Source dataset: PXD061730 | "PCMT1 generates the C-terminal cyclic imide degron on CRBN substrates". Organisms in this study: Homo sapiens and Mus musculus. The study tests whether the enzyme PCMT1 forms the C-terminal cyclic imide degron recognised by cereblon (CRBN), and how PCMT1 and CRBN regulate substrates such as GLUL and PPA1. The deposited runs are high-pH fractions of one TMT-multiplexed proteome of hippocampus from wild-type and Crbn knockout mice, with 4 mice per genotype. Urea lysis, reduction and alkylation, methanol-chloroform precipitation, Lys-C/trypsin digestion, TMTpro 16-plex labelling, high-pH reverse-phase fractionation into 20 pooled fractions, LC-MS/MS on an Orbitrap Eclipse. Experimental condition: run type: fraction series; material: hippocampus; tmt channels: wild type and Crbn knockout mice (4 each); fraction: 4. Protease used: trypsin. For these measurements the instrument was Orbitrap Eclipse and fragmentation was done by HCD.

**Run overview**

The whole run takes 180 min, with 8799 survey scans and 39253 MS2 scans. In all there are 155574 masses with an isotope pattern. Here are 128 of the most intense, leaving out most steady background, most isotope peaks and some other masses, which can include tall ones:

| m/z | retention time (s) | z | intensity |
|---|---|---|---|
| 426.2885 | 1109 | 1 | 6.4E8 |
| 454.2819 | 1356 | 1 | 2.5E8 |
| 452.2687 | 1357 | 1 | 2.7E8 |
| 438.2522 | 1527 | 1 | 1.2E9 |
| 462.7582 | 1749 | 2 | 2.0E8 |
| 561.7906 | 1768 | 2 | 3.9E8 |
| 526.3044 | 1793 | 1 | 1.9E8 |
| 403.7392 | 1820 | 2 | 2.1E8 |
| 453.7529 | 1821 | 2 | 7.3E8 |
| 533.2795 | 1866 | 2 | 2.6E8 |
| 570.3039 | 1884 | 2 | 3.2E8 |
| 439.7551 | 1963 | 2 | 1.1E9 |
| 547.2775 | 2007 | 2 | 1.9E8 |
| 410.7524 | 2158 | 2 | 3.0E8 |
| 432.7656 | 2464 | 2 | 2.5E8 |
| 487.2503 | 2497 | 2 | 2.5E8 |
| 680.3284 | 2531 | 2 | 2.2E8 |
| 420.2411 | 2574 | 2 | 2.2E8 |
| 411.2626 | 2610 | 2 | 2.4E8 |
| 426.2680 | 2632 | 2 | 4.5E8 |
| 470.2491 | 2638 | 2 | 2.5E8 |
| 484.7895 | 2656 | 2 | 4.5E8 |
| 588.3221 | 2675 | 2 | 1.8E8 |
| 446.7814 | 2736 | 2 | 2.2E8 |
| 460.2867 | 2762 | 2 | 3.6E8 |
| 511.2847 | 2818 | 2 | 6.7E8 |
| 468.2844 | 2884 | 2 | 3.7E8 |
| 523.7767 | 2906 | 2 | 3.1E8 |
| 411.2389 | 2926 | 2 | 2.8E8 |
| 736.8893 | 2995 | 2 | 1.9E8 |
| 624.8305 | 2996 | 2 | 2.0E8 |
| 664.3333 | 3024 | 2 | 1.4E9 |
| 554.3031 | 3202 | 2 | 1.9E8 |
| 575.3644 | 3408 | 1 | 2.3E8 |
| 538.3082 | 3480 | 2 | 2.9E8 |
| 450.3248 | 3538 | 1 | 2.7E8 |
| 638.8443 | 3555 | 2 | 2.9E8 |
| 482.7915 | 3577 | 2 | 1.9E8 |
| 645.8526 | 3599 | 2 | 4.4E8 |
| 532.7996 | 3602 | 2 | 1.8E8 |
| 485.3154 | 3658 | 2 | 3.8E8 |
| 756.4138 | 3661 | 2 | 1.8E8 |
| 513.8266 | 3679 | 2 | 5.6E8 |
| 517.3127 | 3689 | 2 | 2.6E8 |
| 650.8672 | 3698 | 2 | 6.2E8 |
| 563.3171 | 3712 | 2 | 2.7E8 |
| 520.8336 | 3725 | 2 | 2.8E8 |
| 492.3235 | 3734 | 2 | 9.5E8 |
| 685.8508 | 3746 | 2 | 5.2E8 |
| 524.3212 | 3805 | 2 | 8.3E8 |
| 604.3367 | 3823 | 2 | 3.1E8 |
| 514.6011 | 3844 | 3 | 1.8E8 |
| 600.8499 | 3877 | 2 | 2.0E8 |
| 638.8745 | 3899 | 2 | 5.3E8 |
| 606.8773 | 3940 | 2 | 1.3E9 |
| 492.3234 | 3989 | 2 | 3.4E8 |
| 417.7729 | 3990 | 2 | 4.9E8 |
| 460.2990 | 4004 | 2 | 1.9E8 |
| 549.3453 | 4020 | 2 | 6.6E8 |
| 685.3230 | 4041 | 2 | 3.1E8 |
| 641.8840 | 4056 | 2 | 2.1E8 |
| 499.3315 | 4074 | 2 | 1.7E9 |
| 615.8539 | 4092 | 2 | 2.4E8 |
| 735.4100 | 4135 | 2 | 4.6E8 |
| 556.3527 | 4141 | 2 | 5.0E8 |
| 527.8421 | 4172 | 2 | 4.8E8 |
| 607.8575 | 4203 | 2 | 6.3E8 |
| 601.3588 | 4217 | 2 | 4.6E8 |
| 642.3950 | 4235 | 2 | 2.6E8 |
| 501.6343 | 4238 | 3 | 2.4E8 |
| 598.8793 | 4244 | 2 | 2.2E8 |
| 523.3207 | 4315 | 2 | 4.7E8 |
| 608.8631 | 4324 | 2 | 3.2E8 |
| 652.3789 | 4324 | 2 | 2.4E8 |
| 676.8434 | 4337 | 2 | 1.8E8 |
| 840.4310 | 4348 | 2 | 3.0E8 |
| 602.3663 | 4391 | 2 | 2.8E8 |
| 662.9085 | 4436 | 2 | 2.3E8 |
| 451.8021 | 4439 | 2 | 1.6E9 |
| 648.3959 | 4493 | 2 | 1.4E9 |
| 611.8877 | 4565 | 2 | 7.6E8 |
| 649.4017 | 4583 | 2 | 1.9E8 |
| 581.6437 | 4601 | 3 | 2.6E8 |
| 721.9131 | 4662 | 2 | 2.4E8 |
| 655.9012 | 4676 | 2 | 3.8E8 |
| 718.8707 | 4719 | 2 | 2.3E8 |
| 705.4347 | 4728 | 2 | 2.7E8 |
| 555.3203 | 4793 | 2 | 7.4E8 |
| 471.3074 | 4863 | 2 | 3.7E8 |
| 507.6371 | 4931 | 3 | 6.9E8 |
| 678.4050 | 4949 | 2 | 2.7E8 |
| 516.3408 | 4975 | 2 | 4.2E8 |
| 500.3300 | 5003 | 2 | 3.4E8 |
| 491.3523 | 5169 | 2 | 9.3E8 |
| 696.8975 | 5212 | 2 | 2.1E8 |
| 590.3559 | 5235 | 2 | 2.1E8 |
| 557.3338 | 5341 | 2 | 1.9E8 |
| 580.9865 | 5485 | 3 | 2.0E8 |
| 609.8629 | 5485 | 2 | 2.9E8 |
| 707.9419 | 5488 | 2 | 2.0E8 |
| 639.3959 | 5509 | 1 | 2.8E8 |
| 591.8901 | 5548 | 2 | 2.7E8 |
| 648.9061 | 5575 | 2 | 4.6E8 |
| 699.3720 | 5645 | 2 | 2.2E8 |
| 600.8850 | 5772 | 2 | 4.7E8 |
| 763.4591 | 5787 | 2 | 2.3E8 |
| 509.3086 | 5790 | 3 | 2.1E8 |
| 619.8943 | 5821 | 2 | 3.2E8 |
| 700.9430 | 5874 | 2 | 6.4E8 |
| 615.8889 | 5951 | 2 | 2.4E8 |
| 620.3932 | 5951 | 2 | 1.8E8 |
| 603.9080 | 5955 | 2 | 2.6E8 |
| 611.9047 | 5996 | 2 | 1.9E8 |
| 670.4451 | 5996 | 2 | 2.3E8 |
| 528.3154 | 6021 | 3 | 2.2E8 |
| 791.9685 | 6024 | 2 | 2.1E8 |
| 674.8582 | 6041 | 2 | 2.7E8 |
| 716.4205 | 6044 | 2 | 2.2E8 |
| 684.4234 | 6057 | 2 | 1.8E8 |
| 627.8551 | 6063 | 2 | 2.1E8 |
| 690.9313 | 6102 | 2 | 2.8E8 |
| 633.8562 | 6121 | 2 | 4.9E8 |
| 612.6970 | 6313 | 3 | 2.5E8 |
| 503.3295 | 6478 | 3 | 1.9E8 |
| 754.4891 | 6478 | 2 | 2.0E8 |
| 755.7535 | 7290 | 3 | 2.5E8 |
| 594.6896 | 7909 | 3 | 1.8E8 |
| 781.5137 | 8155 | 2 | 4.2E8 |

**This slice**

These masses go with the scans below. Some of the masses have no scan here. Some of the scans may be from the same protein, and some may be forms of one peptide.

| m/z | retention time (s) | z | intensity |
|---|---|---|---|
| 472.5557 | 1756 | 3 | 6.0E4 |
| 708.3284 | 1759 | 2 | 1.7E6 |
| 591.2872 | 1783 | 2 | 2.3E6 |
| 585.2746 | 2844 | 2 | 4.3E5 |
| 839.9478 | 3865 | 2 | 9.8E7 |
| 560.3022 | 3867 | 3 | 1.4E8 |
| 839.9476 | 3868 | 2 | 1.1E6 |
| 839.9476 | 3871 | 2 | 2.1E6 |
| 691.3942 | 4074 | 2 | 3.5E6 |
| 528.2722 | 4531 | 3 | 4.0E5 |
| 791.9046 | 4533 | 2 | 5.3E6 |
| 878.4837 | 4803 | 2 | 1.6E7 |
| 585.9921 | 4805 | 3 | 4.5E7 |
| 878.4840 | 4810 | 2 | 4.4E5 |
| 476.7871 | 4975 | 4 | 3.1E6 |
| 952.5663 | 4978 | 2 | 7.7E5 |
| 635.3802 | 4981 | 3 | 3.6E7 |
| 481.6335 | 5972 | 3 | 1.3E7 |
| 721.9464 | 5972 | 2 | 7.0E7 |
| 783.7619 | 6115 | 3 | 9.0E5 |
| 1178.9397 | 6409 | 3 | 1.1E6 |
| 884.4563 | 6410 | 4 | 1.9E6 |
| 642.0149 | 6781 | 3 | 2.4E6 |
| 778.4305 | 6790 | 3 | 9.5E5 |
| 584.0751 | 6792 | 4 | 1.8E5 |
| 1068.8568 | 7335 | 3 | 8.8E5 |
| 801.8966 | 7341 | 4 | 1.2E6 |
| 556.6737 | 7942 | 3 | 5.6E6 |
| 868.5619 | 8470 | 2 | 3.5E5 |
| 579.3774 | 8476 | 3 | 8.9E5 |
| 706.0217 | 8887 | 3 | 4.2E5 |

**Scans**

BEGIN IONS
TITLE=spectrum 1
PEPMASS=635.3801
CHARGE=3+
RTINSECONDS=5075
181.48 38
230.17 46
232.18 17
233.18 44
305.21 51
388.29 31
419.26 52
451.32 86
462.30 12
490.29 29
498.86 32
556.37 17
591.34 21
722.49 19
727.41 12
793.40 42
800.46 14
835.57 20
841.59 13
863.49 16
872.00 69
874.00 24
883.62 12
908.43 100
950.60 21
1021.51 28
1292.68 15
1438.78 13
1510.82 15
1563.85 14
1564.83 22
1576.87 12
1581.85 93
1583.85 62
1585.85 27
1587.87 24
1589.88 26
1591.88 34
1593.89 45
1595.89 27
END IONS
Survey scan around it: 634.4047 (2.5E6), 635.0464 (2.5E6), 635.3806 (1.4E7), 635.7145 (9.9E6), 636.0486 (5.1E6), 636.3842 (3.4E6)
Proposed sequence: (tmtpro)-NATSDDIK(tmtpro)K(tmtpro) 99%
What each peak is: 451.32 y1; 883.62 y2; 498.86 y3^2+; 556.37 y4^2+; 419.26 b1; 490.29 b2; 591.34 b3; 793.40 b5; 908.43 b6; 1021.51 b7; 727.41 b8^2+; 462.30 a2; 305.21 whole tag

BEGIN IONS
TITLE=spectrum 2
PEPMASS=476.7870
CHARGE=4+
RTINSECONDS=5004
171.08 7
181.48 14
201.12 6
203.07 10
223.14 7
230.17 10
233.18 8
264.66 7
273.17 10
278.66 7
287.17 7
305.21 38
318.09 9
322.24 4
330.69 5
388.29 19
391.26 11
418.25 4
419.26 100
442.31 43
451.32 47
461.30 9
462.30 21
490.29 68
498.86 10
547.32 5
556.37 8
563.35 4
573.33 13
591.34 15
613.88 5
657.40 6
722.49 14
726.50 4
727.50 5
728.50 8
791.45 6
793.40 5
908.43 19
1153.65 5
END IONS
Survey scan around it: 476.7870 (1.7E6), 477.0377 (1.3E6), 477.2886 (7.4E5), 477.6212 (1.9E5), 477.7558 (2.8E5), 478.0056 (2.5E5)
The same neutral mass as scan 1, at another charge. Shared peaks include scan 1's b1, b2, b3, b5, b6, y1, y3^2+ and y4^2+.
Proposed sequence: (tmtpro)-NATSDDIK(tmtpro)K(tmtpro) 99%
What each peak is: 451.32 y1; 442.31 y2^2+; 498.86 y3^2+; 556.37 y4^2+; 613.88 y5^2+; 657.40 y6^2+; 419.26 b1; 490.29 b2; 591.34 b3; 793.40 b5; 908.43 b6; 573.33 b3-H2O; 391.26 a1; 462.30 a2; 563.35 a3; 203.07 internal SD; 318.09 internal SDD; 305.21 whole tag

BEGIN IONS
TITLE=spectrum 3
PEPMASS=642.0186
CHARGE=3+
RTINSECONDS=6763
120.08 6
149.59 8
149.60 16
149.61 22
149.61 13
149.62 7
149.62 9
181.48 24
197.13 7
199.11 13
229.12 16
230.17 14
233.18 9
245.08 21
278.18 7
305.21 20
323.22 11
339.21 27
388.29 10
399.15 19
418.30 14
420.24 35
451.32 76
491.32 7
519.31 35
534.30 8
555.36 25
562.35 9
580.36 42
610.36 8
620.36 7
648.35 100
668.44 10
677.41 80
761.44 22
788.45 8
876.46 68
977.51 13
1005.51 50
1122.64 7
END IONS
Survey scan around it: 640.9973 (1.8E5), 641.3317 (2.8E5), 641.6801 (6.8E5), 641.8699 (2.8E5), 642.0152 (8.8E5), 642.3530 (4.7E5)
Proposed sequence: (tmtpro)-DVELN(deam)ELEPEK(tmtpro) 99%
What each peak is: 451.32 y1; 580.36 y2; 677.41 y3; 339.21 y3^2+; 420.24 b1; 519.31 b2; 648.35 b3; 761.44 b4; 876.46 b5; 1005.51 b6; 562.35 y2-H2O; 788.45 y4-H2O; 491.32 a2; 620.36 a3; 977.51 a6; 229.12 internal VE; 245.08 internal N(deam)E; 305.21 whole tag

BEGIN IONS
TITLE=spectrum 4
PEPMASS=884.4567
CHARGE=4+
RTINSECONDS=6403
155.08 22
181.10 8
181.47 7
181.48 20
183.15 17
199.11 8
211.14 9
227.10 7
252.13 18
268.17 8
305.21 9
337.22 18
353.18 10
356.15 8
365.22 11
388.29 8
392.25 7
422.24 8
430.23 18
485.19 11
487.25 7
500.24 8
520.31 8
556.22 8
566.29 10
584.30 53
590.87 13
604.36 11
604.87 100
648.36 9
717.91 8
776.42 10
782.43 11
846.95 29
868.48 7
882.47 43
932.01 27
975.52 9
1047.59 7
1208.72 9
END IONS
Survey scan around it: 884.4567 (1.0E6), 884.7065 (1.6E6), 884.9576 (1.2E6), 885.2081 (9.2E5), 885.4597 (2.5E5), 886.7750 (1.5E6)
Proposed sequence: (tmtpro)-SQQQK(tmtpro)PEEEAVSSSQSPTATEIPGPLGSG 99%
What each peak is: 430.23 y5; 487.25 y6; 584.30 y7; 392.25 b1; 520.31 b2; 648.36 b3; 776.42 b4; 1208.72 b5; 604.87 b5^2+; 717.91 b7^2+; 782.43 b8^2+; 846.95 b9^2+; 882.47 b10^2+; 932.01 b11^2+; 975.52 b12^2+; 566.29 y7-H2O; 155.08 internal PG; 181.10 internal PT-H2O; 183.15 internal IP-CO; 199.11 internal PT; 211.14 internal IP; 227.10 internal PE; 252.13 internal PGP; 268.17 internal IPG; 356.15 internal PEE; 365.22 internal IPGP; 422.24 internal PGPLG; 485.19 internal PEEE; 500.24 internal PTATE; 556.22 internal PEEEA; 305.21 whole tag

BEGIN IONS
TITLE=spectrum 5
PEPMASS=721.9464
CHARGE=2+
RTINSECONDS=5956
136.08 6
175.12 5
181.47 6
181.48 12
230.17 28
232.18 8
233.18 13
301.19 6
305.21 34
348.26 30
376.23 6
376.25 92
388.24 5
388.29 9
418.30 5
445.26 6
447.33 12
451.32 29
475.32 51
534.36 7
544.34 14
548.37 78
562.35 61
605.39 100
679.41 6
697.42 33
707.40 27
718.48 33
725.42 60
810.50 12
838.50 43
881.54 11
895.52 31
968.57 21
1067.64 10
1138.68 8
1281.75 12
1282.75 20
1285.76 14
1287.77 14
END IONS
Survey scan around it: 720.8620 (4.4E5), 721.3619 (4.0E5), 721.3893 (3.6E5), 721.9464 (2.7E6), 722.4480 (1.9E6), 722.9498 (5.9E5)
Proposed sequence: (tmtpro)-AVSYLGPK(tmtpro) 99%
What each peak is: 451.32 y1; 548.37 y2; 605.39 y3; 718.48 y4; 881.54 y5; 968.57 y6; 1067.64 y7; 376.25 b1; 475.32 b2; 562.35 b3; 725.42 b4; 838.50 b5; 895.52 b6; 544.34 b3-H2O; 707.40 b4-H2O; 348.26 a1; 447.33 a2; 534.36 a3; 697.42 a4; 810.50 a5; 136.08 imm(Y); 305.21 whole tag

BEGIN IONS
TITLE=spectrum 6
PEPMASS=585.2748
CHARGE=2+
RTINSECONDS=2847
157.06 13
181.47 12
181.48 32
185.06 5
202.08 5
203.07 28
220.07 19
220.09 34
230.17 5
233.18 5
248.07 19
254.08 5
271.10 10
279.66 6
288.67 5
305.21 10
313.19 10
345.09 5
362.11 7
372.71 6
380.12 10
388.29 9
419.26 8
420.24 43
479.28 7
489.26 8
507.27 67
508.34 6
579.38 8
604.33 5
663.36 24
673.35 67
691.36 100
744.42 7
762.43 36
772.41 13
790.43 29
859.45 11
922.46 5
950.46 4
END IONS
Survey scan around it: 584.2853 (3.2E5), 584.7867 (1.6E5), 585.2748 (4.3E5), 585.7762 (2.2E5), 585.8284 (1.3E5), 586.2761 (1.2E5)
Proposed sequence: (tmtpro)-DSPSVC(cam)SN 99%
What each peak is: 220.09 y2; 380.12 y3; 420.24 b1; 507.27 b2; 604.33 b3; 691.36 b4; 790.43 b5; 950.46 b6; 202.08 y2-H2O; 203.07 y2-NH3; 362.11 y3-H2O; 489.26 b2-H2O; 673.35 b4-H2O; 772.41 b5-H2O; 479.28 a2; 663.36 a4; 762.43 a5; 922.46 a6; 220.07 internal C(cam)S-CO; 248.07 internal C(cam)S; 305.21 whole tag

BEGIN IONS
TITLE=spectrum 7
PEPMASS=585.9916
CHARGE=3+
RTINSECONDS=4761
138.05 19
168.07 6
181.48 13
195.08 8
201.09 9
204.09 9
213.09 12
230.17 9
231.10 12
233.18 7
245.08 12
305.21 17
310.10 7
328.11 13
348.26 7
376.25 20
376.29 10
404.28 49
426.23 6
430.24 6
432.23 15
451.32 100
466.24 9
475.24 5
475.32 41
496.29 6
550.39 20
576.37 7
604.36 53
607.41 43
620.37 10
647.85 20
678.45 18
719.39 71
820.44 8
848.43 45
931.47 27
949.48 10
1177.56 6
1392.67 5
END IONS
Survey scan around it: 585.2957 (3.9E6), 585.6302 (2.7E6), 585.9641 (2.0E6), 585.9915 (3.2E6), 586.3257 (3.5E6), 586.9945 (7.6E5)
Proposed sequence: (tmtpro)-VAEDETEAGVK(tmtpro) 99%
What each peak is: 451.32 y1; 550.39 y2; 607.41 y3; 678.45 y4; 404.28 b1; 475.32 b2; 604.36 b3; 719.39 b4; 848.43 b5; 949.48 b6; 931.47 b6-H2O; 376.29 a1; 576.37 a3; 820.44 a5; 201.09 internal AE; 213.09 internal ET-H2O; 231.10 internal ET; 245.08 internal ED; 305.21 whole tag

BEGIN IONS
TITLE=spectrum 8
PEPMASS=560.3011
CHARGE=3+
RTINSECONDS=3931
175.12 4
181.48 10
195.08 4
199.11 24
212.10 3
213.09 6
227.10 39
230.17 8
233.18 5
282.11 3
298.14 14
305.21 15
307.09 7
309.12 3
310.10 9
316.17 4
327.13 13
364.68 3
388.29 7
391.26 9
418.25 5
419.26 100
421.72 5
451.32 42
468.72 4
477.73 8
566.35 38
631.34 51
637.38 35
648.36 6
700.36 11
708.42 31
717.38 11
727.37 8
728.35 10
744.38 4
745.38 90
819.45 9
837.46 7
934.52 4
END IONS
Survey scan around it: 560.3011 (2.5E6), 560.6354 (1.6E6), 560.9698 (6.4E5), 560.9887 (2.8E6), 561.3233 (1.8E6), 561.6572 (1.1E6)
Proposed sequence: (tmtpro)-NPDNPEAADK(tmtpro) 99%
What each peak is: 451.32 y1; 566.35 y2; 637.38 y3; 708.42 y4; 837.46 y5; 934.52 y6; 419.26 b1; 631.34 b3; 745.38 b4; 819.45 y5-H2O; 727.37 b4-H2O; 728.35 b4-NH3; 391.26 a1; 717.38 a4; 199.11 internal PE-CO; 212.10 internal NP; 213.09 internal PD; 227.10 internal PE; 298.14 internal PEA; 327.13 internal PDN; 305.21 whole tag

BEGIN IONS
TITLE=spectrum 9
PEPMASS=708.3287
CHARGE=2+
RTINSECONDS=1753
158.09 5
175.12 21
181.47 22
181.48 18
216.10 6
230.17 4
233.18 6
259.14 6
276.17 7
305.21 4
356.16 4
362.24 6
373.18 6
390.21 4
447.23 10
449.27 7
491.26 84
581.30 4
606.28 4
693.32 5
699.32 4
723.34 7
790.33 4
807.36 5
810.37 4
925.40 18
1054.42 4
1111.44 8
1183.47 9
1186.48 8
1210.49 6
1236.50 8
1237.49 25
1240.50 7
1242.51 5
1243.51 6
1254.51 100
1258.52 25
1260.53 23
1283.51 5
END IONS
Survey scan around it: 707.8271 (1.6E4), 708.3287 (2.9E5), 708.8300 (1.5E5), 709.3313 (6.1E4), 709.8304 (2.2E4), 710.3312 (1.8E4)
Proposed sequence: (tmtpro)-GSC(cam)NSDTNTR 99%
What each peak is: 175.12 y1; 276.17 y2; 390.21 y3; 491.26 y4; 606.28 y5; 693.32 y6; 807.36 y7; 1054.42 y9; 362.24 b1; 449.27 b2; 723.34 b4; 810.37 b5; 925.40 b6; 158.09 y1-NH3; 259.14 y2-NH3; 373.18 y3-NH3; 790.33 y7-NH3; 581.30 a3; 699.32 p-H2O^2+; 305.21 whole tag

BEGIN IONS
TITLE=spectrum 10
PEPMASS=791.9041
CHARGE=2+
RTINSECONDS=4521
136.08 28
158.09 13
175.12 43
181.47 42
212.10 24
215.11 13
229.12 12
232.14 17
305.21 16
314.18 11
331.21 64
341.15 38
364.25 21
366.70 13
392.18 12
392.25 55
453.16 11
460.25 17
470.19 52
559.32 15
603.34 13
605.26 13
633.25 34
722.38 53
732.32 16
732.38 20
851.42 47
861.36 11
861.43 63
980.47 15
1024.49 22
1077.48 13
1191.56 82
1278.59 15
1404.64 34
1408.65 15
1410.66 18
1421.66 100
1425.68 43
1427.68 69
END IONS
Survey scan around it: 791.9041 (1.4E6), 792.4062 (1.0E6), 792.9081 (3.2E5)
Proposed sequence: (tmtpro)-SPNEEYVEVGR 99%
What each peak is: 175.12 y1; 232.14 y2; 331.21 y3; 460.25 y4; 559.32 y5; 722.38 y6; 851.42 y7; 980.47 y8; 1191.56 y10; 392.25 b1; 603.34 b3; 732.38 b4; 861.43 b5; 1024.49 b6; 158.09 y1-NH3; 215.11 y2-NH3; 314.18 y3-NH3; 1077.48 y9-NH3; 364.25 a1; 212.10 internal PN; 229.12 internal VE; 341.15 internal PNE; 392.18 internal EYV; 470.19 internal PNEE; 633.25 internal PNEEY; 732.32 internal PNEEYV; 136.08 imm(Y); 305.21 whole tag

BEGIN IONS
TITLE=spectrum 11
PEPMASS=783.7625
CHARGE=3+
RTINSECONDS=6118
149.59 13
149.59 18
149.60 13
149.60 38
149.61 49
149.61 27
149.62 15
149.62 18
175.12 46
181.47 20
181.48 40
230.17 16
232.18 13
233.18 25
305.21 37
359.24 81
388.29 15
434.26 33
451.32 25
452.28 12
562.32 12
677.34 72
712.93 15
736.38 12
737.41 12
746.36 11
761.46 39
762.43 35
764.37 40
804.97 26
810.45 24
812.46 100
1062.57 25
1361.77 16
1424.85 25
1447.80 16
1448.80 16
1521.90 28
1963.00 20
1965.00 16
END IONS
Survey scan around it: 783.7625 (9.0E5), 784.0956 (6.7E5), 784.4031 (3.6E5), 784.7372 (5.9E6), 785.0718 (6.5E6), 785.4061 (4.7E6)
Proposed sequence: (tmtpro)-EQDSPPM(ox)K(tmtpro)PGALDAIR 90%
What each peak is: 175.12 y1; 359.24 y3; 812.46 y8; 434.26 b1; 562.32 b2; 677.34 b3; 764.37 b4; 1424.85 y11-CH4SO; 1521.90 y12-CH4SO; 746.36 b4-H2O; 736.38 a4; 762.43 p-CH4SO^3+; 305.21 whole tag

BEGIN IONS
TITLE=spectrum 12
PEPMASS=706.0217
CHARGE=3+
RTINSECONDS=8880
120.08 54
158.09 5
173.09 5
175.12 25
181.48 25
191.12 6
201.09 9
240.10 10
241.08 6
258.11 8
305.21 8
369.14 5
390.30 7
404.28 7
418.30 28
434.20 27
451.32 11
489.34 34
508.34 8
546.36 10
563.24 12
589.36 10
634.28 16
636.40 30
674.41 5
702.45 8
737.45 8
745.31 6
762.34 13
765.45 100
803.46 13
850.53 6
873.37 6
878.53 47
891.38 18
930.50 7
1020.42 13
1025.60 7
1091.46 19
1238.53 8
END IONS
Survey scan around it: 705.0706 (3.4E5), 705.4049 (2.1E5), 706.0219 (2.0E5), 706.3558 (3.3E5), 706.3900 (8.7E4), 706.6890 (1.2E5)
Proposed sequence: (tmtpro)-LAFELFAEEQAEGSDR 99%
What each peak is: 175.12 y1; 434.20 y4; 563.24 y5; 634.28 y6; 762.34 y7; 891.38 y8; 1020.42 y9; 1091.46 y10; 1238.53 y11; 418.30 b1; 489.34 b2; 636.40 b3; 765.45 b4; 878.53 b5; 1025.60 b6; 158.09 y1-NH3; 745.31 y7-NH3; 873.37 y8-H2O; 390.30 a1; 737.45 a4; 850.53 a5; 173.09 internal AE-CO; 201.09 internal AE; 240.10 internal EQ-H2O; 258.11 internal EQ; 120.08 imm(F); 305.21 whole tag

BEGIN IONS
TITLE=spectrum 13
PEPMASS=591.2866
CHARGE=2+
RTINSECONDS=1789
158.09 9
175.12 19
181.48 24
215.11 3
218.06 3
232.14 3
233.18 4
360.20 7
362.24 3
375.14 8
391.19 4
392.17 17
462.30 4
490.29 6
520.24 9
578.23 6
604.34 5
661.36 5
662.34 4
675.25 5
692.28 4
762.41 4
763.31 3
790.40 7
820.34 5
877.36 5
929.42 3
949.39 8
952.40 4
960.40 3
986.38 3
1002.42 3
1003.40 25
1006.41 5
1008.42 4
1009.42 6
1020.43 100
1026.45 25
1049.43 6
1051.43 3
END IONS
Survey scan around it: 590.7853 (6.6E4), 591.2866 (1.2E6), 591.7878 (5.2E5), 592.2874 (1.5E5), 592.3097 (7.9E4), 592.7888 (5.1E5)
Proposed sequence: (tmtpro)-GGANGEC(cam)GR 99%
What each peak is: 175.12 y1; 232.14 y2; 392.17 y3; 578.23 y5; 692.28 y6; 763.31 y7; 820.34 y8; 362.24 b1; 490.29 b3; 604.34 b4; 661.36 b5; 790.40 b6; 158.09 y1-NH3; 215.11 y2-NH3; 375.14 y3-NH3; 675.25 y6-NH3; 462.30 a3; 762.41 a6

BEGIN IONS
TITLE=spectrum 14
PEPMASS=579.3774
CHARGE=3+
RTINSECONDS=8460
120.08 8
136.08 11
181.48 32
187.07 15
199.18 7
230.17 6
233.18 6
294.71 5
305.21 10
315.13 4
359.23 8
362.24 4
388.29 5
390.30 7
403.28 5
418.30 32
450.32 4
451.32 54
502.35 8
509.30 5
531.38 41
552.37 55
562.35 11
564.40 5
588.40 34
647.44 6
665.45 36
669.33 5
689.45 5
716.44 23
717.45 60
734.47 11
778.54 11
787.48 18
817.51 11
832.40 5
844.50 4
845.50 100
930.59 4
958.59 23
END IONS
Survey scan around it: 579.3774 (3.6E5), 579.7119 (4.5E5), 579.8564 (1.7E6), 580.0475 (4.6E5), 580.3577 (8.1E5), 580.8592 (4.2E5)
Proposed sequence: (tmtpro)-LLGEQIILTK(tmtpro) 99%
What each peak is: 451.32 y1; 552.37 y2; 665.45 y3; 778.54 y4; 418.30 b1; 531.38 b2; 588.40 b3; 717.45 b4; 845.50 b5; 958.59 b6; 647.44 y3-H2O; 390.30 a1; 689.45 a4; 817.51 a5; 930.59 a6; 187.07 internal GE; 315.13 internal GEQ; 305.21 whole tag

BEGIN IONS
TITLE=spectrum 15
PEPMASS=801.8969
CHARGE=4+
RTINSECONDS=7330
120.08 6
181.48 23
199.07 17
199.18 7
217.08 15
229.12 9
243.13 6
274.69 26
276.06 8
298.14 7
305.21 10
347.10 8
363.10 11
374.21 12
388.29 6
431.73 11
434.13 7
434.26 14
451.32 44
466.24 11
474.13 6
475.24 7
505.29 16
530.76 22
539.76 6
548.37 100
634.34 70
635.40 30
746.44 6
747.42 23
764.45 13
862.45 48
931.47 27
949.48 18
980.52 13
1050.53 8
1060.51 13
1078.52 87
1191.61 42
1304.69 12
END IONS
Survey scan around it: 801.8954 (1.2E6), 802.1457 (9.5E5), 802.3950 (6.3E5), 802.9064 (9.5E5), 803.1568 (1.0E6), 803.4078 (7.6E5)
Proposed sequence: (tmtpro)-EAELDSELIIESC(cam)DASSASEESPK(tmtpro) 99%
What each peak is: 451.32 y1; 548.37 y2; 274.69 y2^2+; 635.40 y3; 764.45 y4; 980.52 y6; 434.26 b1; 505.29 b2; 634.34 b3; 747.42 b4; 862.45 b5; 949.48 b6; 1078.52 b7; 1191.61 b8; 1304.69 b9; 746.44 y4-H2O; 374.21 y4-NH3^2+; 931.47 b6-H2O; 1060.51 b7-H2O; 1050.53 a7; 199.07 internal SE-H2O; 217.08 internal SE; 229.12 internal LD; 243.13 internal EL; 276.06 internal C(cam)D; 347.10 internal C(cam)DA; 363.10 internal SC(cam)D; 434.13 internal SC(cam)DA; 305.21 whole tag

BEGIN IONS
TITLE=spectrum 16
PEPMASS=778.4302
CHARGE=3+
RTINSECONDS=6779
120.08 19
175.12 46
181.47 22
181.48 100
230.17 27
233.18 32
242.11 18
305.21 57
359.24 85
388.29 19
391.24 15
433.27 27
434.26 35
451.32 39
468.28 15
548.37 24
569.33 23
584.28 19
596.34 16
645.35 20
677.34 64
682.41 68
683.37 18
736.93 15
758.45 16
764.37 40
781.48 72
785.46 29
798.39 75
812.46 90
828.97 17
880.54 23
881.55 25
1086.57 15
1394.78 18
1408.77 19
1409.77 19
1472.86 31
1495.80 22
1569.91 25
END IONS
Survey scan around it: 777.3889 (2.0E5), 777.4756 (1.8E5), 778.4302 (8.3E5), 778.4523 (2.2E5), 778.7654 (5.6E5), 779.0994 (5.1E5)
Compared with scan 11, the neutral mass is about 16.00 Da lighter. Recurring here: scan 11's b1, b3, b4, y1, y3 and y8.
Proposed sequence: (tmtpro)-EQDSPPMK(tmtpro)PGALDAIR 90%
What each peak is: 175.12 y1; 359.24 y3; 812.46 y8; 1472.86 y11; 736.93 y11^2+; 1569.91 y12; 785.46 y12^2+; 828.97 y13^2+; 434.26 b1; 677.34 b3; 764.37 b4; 758.45 internal PPMK(tmtpro); 305.21 whole tag

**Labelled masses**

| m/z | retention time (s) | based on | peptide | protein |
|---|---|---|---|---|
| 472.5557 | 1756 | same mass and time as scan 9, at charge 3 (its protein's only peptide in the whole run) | (tmtpro)-GSC(cam)NSDTNTR | Kcnj16 (rests on one peptide) |
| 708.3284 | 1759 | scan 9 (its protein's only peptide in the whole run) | (tmtpro)-GSC(cam)NSDTNTR | Kcnj16 (rests on one peptide) |
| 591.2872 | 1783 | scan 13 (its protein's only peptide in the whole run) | (tmtpro)-GGANGEC(cam)GR | Hcn2 (rests on one peptide) |
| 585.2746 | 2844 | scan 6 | (tmtpro)-DSPSVC(cam)SN | ZC3H7B |
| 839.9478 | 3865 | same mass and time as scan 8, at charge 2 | (tmtpro)-NPDNPEAADK(tmtpro) | Dnajc5 |
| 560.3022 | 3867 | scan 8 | (tmtpro)-NPDNPEAADK(tmtpro) | Dnajc5 |
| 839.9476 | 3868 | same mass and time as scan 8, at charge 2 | (tmtpro)-NPDNPEAADK(tmtpro) | Dnajc5 |
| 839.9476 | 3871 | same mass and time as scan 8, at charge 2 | (tmtpro)-NPDNPEAADK(tmtpro) | Dnajc5 |
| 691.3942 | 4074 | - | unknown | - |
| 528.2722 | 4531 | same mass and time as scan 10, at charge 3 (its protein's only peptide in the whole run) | (tmtpro)-SPNEEYVEVGR | Prkar1b (rests on one peptide) |
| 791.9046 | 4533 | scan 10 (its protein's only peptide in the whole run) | (tmtpro)-SPNEEYVEVGR | Prkar1b (rests on one peptide) |
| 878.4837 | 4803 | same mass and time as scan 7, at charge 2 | (tmtpro)-VAEDETEAGVK(tmtpro) | Slc3a2 |
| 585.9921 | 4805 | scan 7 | (tmtpro)-VAEDETEAGVK(tmtpro) | Slc3a2 |
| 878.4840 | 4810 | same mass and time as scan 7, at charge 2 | (tmtpro)-VAEDETEAGVK(tmtpro) | Slc3a2 |
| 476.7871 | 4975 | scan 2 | (tmtpro)-NATSDDIK(tmtpro)K(tmtpro) | Dnajc5 |
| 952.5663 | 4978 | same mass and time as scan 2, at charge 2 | (tmtpro)-NATSDDIK(tmtpro)K(tmtpro) | Dnajc5 |
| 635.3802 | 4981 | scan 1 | (tmtpro)-NATSDDIK(tmtpro)K(tmtpro) | Dnajc5 |
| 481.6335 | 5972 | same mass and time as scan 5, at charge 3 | (tmtpro)-AVSYLGPK(tmtpro) | Atox1 |
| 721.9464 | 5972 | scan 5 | (tmtpro)-AVSYLGPK(tmtpro) | Atox1 |
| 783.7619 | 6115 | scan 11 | (tmtpro)-EQDSPPM(ox)K(tmtpro)PGALDAIR | Rtn1 |
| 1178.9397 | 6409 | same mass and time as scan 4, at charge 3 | (tmtpro)-SQQQK(tmtpro)PEEEAVSSSQSPTATEIPGPLGSG | Rtn1 |
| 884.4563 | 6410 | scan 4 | (tmtpro)-SQQQK(tmtpro)PEEEAVSSSQSPTATEIPGPLGSG | Rtn1 |
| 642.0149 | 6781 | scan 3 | (tmtpro)-DVELN(deam)ELEPEK(tmtpro) | Slc3a2 |
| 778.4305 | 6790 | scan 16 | (tmtpro)-EQDSPPMK(tmtpro)PGALDAIR | Rtn1 |
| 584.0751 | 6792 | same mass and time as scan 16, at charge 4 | (tmtpro)-EQDSPPMK(tmtpro)PGALDAIR | Rtn1 |
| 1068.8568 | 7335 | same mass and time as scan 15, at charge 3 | (tmtpro)-EAELDSELIIESC(cam)DASSASEESPK(tmtpro) | Rtn1 |
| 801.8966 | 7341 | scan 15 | (tmtpro)-EAELDSELIIESC(cam)DASSASEESPK(tmtpro) | Rtn1 |
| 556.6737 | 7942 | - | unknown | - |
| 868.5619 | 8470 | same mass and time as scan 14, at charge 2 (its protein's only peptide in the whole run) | (tmtpro)-LLGEQIILTK(tmtpro) | Pet117 (rests on one peptide) |
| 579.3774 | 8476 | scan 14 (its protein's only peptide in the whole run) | (tmtpro)-LLGEQIILTK(tmtpro) | Pet117 (rests on one peptide) |
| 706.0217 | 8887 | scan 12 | (tmtpro)-LAFELFAEEQAEGSDR | Lpcat4 |

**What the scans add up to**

- Scans 1, 2 and 8: 2 peptides of DnaJ homolog subfamily C member 5 (Dnajc5, P60904). These scans cover residues 25-33 and 47-56 of its 198 residues.
- Scans 3 and 7: 2 peptides of Amino acid transporter heavy chain SLC3A2 (Slc3a2, P10852). These scans cover residues 11-21 and 43-53 of its 526 residues.
- Scans 4, 11, 15 and 16: 3 peptides of Reticulon-1 (Rtn1, Q8K0T0). These scans cover residues 459-482, 484-499 and 552-580 of its 780 residues.